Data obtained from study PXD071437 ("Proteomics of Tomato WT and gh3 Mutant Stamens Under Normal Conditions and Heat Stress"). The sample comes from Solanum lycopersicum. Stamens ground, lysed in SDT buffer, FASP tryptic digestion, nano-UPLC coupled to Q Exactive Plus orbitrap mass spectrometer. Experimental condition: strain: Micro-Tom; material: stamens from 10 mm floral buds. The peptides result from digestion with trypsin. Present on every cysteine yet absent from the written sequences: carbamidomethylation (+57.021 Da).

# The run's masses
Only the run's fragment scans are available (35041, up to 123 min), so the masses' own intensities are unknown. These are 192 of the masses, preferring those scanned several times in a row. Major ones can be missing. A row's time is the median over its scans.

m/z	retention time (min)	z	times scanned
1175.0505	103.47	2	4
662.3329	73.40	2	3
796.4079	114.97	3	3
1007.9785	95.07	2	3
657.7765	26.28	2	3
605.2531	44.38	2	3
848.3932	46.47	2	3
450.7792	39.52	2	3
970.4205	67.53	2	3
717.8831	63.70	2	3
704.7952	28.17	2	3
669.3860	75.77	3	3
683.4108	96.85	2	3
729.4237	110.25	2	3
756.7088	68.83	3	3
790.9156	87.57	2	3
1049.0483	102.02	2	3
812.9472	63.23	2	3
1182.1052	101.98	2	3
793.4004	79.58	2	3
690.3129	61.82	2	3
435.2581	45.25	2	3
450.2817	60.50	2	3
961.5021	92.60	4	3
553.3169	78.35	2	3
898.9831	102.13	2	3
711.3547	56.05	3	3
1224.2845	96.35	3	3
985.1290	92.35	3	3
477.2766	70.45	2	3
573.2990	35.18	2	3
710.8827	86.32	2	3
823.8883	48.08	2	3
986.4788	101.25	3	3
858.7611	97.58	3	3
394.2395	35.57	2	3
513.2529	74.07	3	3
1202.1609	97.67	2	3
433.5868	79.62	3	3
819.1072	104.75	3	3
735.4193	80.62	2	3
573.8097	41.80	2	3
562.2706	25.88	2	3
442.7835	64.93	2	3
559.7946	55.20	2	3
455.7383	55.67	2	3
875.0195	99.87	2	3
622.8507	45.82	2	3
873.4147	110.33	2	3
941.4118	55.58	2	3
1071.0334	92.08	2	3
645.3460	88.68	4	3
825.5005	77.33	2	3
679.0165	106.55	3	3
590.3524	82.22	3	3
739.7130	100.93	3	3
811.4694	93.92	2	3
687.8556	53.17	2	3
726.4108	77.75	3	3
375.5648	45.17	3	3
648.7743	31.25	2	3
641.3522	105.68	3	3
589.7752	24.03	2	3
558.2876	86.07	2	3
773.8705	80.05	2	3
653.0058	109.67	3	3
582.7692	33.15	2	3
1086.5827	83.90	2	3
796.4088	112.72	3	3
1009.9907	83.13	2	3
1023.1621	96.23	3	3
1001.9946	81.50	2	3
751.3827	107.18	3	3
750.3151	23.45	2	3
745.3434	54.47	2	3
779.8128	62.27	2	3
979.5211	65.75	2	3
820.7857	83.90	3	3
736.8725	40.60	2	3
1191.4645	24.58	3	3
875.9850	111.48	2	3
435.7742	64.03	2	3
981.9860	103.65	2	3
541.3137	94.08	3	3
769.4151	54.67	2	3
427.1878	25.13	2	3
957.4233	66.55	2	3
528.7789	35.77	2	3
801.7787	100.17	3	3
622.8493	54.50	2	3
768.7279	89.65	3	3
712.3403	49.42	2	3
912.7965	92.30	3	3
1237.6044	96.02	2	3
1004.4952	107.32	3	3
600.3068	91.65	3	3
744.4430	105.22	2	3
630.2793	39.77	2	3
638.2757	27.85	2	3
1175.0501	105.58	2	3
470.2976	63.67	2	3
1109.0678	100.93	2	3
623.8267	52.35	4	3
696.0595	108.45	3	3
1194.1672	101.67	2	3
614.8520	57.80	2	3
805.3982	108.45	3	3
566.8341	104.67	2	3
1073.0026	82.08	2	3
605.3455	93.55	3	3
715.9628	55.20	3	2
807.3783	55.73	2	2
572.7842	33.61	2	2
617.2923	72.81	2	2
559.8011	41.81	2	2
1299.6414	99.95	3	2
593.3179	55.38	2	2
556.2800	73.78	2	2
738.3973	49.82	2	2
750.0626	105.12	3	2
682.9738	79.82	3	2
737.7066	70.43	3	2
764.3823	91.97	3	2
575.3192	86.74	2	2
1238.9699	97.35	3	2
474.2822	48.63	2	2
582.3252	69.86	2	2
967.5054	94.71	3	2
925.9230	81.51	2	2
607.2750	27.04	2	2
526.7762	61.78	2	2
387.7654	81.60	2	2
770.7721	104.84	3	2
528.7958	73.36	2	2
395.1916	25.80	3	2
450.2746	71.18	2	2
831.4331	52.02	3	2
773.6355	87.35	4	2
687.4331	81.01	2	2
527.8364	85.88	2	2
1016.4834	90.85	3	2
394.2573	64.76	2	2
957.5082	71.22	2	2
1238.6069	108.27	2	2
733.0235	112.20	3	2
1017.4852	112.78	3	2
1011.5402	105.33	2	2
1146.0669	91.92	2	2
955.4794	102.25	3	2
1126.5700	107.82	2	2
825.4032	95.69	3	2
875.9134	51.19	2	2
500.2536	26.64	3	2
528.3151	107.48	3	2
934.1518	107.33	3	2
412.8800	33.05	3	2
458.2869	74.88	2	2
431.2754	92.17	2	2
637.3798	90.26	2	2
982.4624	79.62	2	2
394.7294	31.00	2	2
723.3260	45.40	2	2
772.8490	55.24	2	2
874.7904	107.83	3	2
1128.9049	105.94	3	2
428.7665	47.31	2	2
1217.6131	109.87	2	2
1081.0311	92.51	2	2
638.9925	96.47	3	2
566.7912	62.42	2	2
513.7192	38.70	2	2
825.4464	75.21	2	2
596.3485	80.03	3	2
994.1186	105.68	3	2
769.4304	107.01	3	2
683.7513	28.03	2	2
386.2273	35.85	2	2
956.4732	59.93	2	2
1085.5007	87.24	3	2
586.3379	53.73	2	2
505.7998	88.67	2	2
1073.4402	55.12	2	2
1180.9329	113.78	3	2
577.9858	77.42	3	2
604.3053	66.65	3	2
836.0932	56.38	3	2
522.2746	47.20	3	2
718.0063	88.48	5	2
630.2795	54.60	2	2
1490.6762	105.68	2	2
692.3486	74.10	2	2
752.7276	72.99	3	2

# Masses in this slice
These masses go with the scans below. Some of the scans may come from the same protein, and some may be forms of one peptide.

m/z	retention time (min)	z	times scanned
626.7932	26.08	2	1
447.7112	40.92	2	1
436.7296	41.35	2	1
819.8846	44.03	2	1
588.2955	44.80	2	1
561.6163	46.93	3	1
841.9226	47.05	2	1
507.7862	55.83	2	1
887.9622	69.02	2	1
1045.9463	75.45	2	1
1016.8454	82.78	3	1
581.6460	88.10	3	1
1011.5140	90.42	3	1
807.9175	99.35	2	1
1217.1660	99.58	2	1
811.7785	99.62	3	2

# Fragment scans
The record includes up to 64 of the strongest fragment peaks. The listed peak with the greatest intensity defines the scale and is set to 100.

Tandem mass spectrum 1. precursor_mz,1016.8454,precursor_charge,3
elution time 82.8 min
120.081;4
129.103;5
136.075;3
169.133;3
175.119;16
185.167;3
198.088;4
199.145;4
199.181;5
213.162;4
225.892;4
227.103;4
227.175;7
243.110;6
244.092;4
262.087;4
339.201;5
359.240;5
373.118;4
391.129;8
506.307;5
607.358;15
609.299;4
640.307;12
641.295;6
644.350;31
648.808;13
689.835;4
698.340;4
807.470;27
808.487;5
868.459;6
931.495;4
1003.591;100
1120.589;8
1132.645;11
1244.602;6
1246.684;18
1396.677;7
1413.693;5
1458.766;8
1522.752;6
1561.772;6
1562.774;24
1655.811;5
Identified fragments:
120.08  F immonium
175.12  y1
185.17  internal-VI-CO
213.16  internal-VI
227.10  internal-PE
243.11  b2
244.09  internal-NE
262.09  internal-M[+15.9949]N
359.24  y3
373.12  internal-EM[+15.9949]N-H2O
391.13  internal-EM[+15.9949]N
506.31  y4
607.36  y5
641.30  b6-H2O
648.81  b12-H2O²⁺
698.34  b13-H2O²⁺
807.47  y7
1003.59  y9
1132.65  y10
1244.60  y22-NH3²⁺
1246.68  y11
1396.68  b13-NH3
1413.69  b13
1458.77  y13-CH4SO
1522.75  y13
1655.81  b15
Plausible peptides:
1) QNTTVDKPEEATVIEM[+15.9949]NEPVSLTFALR (highly likely, 90%)

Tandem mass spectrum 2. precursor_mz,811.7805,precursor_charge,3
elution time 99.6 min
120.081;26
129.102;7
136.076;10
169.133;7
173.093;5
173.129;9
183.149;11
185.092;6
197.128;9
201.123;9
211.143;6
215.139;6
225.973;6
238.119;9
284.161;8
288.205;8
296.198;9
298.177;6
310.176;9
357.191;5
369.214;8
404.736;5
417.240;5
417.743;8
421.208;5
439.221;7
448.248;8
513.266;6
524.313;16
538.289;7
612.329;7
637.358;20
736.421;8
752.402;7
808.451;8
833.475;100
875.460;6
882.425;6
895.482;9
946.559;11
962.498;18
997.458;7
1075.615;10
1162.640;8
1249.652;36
Identified fragments:
129.10  y1-H2O
136.08  Y immonium
169.13  internal-PV-CO
173.13  internal-LS-CO
183.15  internal-PL-CO
185.09  internal-SP
197.13  internal-PV
201.12  internal-LS
211.14  internal-PL
215.14  internal-TI
238.12  b3-H2O
296.20  internal-PVV
298.18  internal-SPL
310.18  y2
369.21  b4
417.24  y7²⁺
421.21  y3-H2O
439.22  y3
513.27  internal-PLSNT
538.29  y4
637.36  y5
736.42  y6
752.40  b8-H2O
833.48  y7
946.56  y8
1075.62  y9
1162.64  y10
1249.65  y11
Plausible peptides:
1) ASPLSNTVTISLSSELPVVVEYK (highly likely, 90%)

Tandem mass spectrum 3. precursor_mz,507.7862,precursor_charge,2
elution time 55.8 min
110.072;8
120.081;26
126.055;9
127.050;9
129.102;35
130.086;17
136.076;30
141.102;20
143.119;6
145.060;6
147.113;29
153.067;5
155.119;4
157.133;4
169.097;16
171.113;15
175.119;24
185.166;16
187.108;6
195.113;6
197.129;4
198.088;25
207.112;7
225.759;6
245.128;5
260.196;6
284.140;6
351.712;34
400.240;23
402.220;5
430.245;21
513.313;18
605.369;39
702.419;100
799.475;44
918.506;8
Identified fragments:
120.08  F immonium
127.05  b2-H2O
129.10  y1-H2O
130.09  y1-NH3
141.10  internal-AP-CO
145.06  b2
147.11  y1
169.10  internal-AP
195.11  internal-PP
198.09  b3-H2O
245.13  internal-PF
260.20  y2
351.71  y6²⁺
400.24  y7²⁺
605.37  y5
702.42  y6
799.48  y7
Plausible peptides:
1) GSAPPPFTLK (almost certain, 99%)

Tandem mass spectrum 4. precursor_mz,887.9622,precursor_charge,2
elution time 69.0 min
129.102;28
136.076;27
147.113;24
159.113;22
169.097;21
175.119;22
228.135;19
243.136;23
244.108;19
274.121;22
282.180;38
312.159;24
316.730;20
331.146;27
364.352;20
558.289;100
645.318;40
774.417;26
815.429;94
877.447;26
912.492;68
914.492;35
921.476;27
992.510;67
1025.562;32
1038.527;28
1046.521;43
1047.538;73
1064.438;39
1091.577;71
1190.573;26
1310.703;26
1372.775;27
Identified fragments: none made
Plausible peptides: none found

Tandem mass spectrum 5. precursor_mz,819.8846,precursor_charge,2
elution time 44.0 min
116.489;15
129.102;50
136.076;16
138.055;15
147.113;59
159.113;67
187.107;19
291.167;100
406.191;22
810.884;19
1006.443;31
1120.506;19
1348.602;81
Identified fragments:
129.10  y1-H2O
147.11  y1
159.11  a2
187.11  b2
291.17  y3
406.19  y4
810.88  prec-H2O²⁺
1006.44  b8
1120.51  b9
1348.60  b11
Plausible peptides:
1) SVEEERFENLDGSK (highly likely, 90%)

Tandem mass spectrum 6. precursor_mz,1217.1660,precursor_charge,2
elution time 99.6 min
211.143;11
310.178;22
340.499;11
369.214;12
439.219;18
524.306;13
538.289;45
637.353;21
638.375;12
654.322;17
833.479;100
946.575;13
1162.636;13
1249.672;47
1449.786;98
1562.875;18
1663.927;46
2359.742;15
Same neutral mass as scan 2, in a different charge state and at about the same time. The peaks in common include that scan's y2, y3, y4, y5, y7, y8, y10 and y11.
Identified fragments:
211.14  internal-PL
310.18  y2
369.21  b4
439.22  y3
524.31  internal-PVVVE
538.29  y4
637.35  y5
833.48  y7
946.58  y8
1162.64  y10
1249.67  y11
1449.79  y13
1562.88  y14
1663.93  y15
Plausible peptides:
1) ASPLSNTVTISLSSELPVVVEYK (highly likely, 90%)

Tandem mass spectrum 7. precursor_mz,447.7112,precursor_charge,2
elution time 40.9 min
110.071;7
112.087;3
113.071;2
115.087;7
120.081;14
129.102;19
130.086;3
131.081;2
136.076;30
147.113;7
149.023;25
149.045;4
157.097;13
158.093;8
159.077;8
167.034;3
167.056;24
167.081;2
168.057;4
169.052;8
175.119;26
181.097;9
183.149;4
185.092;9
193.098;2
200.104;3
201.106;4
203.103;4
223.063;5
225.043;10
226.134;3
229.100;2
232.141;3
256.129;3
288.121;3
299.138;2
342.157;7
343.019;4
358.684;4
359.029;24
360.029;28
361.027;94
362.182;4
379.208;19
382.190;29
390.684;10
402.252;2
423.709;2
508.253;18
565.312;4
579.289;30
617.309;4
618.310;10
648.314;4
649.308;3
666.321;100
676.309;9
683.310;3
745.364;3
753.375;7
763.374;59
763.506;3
Identified fragments:
112.09  R-NH3 immonium
120.08  F immonium
131.08  internal-SA-CO
157.10  internal-PS-CO
158.09  y1-NH3
159.08  internal-SA
167.08  internal-PS-H2O
175.12  y1
185.09  internal-PS
201.11  a2
229.10  b2
232.14  y2
256.13  internal-PSA
288.12  internal-SAE
362.18  y3-NH3
379.21  y3
382.19  y7²⁺
508.25  y4
579.29  y5
648.31  y6-H2O
666.32  y6
745.36  y7-H2O
763.37  y7
Plausible peptides:
1) MPSAEFGR (almost certain, 99%)

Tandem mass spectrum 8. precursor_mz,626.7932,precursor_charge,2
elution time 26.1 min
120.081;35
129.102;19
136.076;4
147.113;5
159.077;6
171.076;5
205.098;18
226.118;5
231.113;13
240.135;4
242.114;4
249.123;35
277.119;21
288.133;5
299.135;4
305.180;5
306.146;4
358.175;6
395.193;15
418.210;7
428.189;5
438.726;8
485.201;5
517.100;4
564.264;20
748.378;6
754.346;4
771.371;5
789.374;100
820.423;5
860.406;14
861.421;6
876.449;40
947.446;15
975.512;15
Identified fragments:
120.08  F immonium
129.10  y1-H2O
147.11  y1
159.08  internal-GT
205.10  b2
226.12  internal-PQ
288.13  b3-H2O
305.18  y3
306.15  b3
395.19  y8²⁺
485.20  internal-PQGSD
564.26  y6
771.37  y8-H2O
789.37  y8
860.41  y9
947.45  y10
Plausible peptides:
1) FGTSAPQGSDASK (almost certain, 99%)

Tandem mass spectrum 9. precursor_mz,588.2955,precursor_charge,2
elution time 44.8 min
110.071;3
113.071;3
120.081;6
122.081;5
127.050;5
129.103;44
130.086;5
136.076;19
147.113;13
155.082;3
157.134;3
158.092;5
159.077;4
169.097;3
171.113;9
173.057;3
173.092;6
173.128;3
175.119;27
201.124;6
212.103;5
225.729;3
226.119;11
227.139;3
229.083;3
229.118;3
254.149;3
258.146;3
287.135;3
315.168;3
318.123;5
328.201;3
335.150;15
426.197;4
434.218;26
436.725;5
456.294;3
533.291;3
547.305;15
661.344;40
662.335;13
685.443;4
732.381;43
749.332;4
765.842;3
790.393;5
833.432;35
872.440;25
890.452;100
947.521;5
Identified fragments:
155.08  internal-TA-H2O
158.09  y1-NH3
159.08  internal-GT
171.11  internal-IG
173.06  b2
173.09  internal-TA
175.12  y1
201.12  internal-DI-CO
229.12  internal-DI
258.15  a3
287.14  internal-TAN
318.12  y2-NH3
335.15  y2
426.20  b5-H2O
434.22  y3
436.73  y8-H2O²⁺
547.31  y4
661.34  y5
732.38  y6
833.43  y7
872.44  y8-H2O
890.45  y8
Plausible peptides:
1) GDIGTANIVCR (almost certain, 99%)

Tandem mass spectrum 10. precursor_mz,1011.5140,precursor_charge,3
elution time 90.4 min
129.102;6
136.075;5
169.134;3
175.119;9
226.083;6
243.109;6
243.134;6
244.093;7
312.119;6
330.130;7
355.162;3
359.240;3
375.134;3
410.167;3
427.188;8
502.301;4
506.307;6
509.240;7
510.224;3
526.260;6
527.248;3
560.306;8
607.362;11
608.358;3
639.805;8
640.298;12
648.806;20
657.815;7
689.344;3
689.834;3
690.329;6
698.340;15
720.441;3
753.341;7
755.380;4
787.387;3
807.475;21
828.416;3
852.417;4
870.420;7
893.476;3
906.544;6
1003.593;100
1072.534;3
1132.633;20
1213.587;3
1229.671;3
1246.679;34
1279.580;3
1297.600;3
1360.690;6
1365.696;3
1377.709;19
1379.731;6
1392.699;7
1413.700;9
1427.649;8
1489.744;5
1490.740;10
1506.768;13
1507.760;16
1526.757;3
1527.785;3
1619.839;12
Compared with scan 1, the neutral mass is about 15.99 Da lighter. Recurring here: scan 1's y1, y3, y4, y5, y7, y9, y10 and y11. Shifted by that mass: that scan's y13 to 1506.77.
Identified fragments:
175.12  y1
226.08  b2-NH3
243.11  b2
243.13  internal-IE
244.09  internal-NE
312.12  internal-EEA-H2O
330.13  internal-EEA
359.24  y3
375.13  internal-EMN
427.19  b4-H2O
502.30  y9²⁺
506.31  y4
526.26  b5-H2O
527.25  b5-NH3
607.36  y5
648.81  b12-H2O²⁺
657.82  b12²⁺
698.34  b13-H2O²⁺
720.44  y6
755.38  b14-NH3²⁺
787.39  b7
807.48  y7
828.42  b15²⁺
906.54  y8
1003.59  y9
1132.63  y10
1213.59  b11
1229.67  y11-NH3
1246.68  y11
1297.60  b12-NH3
1360.69  y12-NH3
1377.71  y12
1413.70  b13
1489.74  y13-NH3
1490.74  y13-NH3 M+1
1506.77  y13
1507.76  y13 M+1
1526.76  b14
1619.84  y14
Plausible peptides:
1) QNTTVDKPEEATVIEMNEPVSLTFALR (almost certain, 99%)

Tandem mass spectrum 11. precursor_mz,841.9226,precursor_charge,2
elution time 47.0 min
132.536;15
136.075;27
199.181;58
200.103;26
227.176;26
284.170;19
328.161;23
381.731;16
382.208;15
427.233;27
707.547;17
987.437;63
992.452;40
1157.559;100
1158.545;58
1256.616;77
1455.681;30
Identified fragments:
200.10  b3
284.17  y2
328.16  b4
427.23  b5
987.44  y9
1157.56  y11
1256.62  y12
Plausible peptides:
1) AGAQVVGISGDDIESHK (highly likely, 90%)

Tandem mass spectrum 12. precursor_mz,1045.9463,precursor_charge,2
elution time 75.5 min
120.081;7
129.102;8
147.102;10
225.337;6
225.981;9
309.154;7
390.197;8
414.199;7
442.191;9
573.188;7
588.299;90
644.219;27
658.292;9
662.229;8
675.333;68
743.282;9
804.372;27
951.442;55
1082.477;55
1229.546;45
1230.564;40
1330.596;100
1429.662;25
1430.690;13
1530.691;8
Identified fragments:
120.08  F immonium
129.10  y1-H2O
390.20  y3
414.20  internal-SPTQ
442.19  internal-PTQD
588.30  y5
644.22  b7-H2O
662.23  b7
675.33  y6
743.28  b8-H2O
804.37  y7
951.44  y8
1082.48  y9
1229.55  y10
1330.60  y11
1429.66  y12
1530.69  y13
Plausible peptides:
1) ADDGSDTVTFMFESPTQDK (almost certain, 99%)

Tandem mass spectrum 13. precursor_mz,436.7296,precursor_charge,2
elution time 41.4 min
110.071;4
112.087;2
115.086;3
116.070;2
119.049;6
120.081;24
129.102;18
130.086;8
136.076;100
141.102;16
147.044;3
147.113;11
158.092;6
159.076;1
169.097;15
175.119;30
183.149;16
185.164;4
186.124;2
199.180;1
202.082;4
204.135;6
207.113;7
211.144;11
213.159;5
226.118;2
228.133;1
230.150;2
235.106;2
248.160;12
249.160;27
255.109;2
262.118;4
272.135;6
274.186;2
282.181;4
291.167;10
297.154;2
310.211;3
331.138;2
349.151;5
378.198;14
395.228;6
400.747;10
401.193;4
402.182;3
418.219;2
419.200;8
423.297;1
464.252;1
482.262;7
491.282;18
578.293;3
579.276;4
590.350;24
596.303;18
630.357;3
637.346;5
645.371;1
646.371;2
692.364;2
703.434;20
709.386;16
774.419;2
Identified fragments:
120.08  F immonium
129.10  y1-H2O
130.09  y1-NH3
136.08  Y immonium
147.11  y1
202.08  internal-NS
207.11  internal-SF-CO
228.13  internal-LN
230.15  y2-H2O
235.11  internal-SF
248.16  y2
249.16  a2
331.14  internal-NSF-H2O
349.15  internal-NSF
378.20  y3-NH3
395.23  y3
464.25  y4-H2O
482.26  y4
578.29  y5-H2O
579.28  y5-NH3
596.30  y5
692.36  y6-NH3
709.39  y6
Plausible peptides:
1) YLNSFTK (almost certain, 99%)

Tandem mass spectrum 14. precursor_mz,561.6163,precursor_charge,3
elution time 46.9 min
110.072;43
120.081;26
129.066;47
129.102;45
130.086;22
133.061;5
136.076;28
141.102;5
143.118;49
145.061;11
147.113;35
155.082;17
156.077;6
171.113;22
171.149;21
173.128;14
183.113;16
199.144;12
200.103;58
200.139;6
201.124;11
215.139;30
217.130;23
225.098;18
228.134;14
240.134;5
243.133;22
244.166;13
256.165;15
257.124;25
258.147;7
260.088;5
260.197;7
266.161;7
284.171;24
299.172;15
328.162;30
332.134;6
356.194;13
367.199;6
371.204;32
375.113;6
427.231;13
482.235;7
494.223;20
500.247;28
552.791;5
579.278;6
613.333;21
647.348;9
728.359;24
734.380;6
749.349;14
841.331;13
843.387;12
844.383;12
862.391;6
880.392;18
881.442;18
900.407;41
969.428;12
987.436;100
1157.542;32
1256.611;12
The same neutral mass as scan 11, at another charge and at about the same time. The peaks in common include scan 11's b3, b4, b5, y2, y9, y11 and y12.
Identified fragments:
110.07  H immonium
129.07  b2
129.10  y1-H2O
130.09  y1-NH3
143.12  internal-GI-CO
145.06  internal-SG
147.11  y1
171.11  internal-GI
171.15  internal-VV-CO
173.13  internal-IS-CO
183.11  internal-IS-H2O
199.14  internal-VV
200.10  b3
200.14  internal-QV-CO
201.12  internal-IS
215.14  internal-IE-CO
225.10  internal-SH
228.13  internal-QV
240.13  internal-GIS-H2O
243.13  internal-IE
256.17  internal-VVG
257.12  internal-GAQ
258.15  internal-GIS
260.09  internal-SGD
266.16  y2-H2O
284.17  y2
299.17  internal-AQV
328.16  b4
356.19  internal-GAQV
371.20  y3
375.11  internal-SGDD
427.23  b5
482.24  y4-H2O
494.22  y9²⁺
500.25  y4
579.28  y11²⁺
613.33  y5
728.36  y6
843.39  y7
844.38  y7 M+1
900.41  y8
969.43  y9-H2O
987.44  y9
1157.54  y11
1256.61  y12
Plausible peptides:
1) AGAQVVGISGDDIESHK (almost certain, 99%)

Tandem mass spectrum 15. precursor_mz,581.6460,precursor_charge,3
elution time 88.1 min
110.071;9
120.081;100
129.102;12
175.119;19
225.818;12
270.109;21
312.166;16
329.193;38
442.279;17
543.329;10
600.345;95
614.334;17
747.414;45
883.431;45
Identified fragments:
120.08  F immonium
175.12  y1
270.11  internal-PGD
312.17  y3-NH3
329.19  y3
442.28  y4
543.33  y5
600.35  y6
614.33  b5
747.41  y7
883.43  b8
Plausible peptides:
1) KEWGIPGDLFGTLPGR (almost certain, 99%)

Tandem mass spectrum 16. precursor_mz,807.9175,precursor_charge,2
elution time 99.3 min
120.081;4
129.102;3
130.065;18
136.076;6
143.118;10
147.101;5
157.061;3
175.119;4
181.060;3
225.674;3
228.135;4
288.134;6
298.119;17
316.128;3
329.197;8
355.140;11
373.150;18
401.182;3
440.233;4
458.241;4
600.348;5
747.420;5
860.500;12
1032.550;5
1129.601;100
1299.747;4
Against scan 15, the neutral mass is about 128.10 Da lighter. Shared peaks include that scan's y1, y3, y6 and y7.
Identified fragments:
120.08  F immonium
175.12  y1
288.13  a2
298.12  b2-H2O
316.13  b2
329.20  y3
355.14  b3-H2O
373.15  b3
600.35  y6
747.42  y7
860.50  y8
1032.55  y10
1129.60  y11
Plausible peptides:
1) EWGIPGDLFGTLPGR (almost certain, 99%)

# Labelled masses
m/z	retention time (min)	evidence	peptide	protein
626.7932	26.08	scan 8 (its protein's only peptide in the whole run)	FGTSAPQGSDASK	THO1-MOS11 C-terminal domain-containing protein (A0A3Q7HW56) (rests on one peptide)
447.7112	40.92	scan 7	MPSAEFGR	pcna
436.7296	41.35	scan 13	YLNSFTK	pcna
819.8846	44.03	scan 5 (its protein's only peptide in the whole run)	SVEEERFENLDGSK	Protein DCL, chloroplastic (A0A3Q7H146) (rests on one peptide)
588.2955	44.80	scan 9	GDIGTANIVCR	pcna
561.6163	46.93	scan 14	AGAQVVGISGDDIESHK	Peroxiredoxin Q, chloroplastic (A0A3Q7H8S0)
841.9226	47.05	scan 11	AGAQVVGISGDDIESHK	Peroxiredoxin Q, chloroplastic (A0A3Q7H8S0)
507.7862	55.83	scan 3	GSAPPPFTLK	Peroxiredoxin Q, chloroplastic (A0A3Q7H8S0)
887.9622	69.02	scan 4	unknown	-
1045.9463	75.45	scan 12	ADDGSDTVTFMFESPTQDK	pcna
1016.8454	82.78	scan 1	QNTTVDKPEEATVIEM[+15.9949]NEPVSLTFALR	pcna
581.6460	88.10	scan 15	KEWGIPGDLFGTLPGR	Peroxiredoxin Q, chloroplastic (A0A3Q7H8S0)
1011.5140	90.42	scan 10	QNTTVDKPEEATVIEMNEPVSLTFALR	pcna
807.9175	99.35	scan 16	EWGIPGDLFGTLPGR	Peroxiredoxin Q, chloroplastic (A0A3Q7H8S0)
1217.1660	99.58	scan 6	ASPLSNTVTISLSSELPVVVEYK	pcna
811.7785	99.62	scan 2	ASPLSNTVTISLSSELPVVVEYK	pcna

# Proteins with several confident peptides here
- Scans 1, 2, 6, 7, 9, 10, 12 and 13: 6 peptides of DNA sliding clamp PCNA (pcna, Q8H0Q1). These scans cover residues 92-110, 139-146 and 173-240 of its 264 residues.
- Scans 3, 11, 14, 15 and 16: 4 peptides of Peroxiredoxin Q, chloroplastic (LOC101243905, A0A3Q7H8S0). These scans cover residues 69-78, 125-141 and 163-178 of its 213 residues.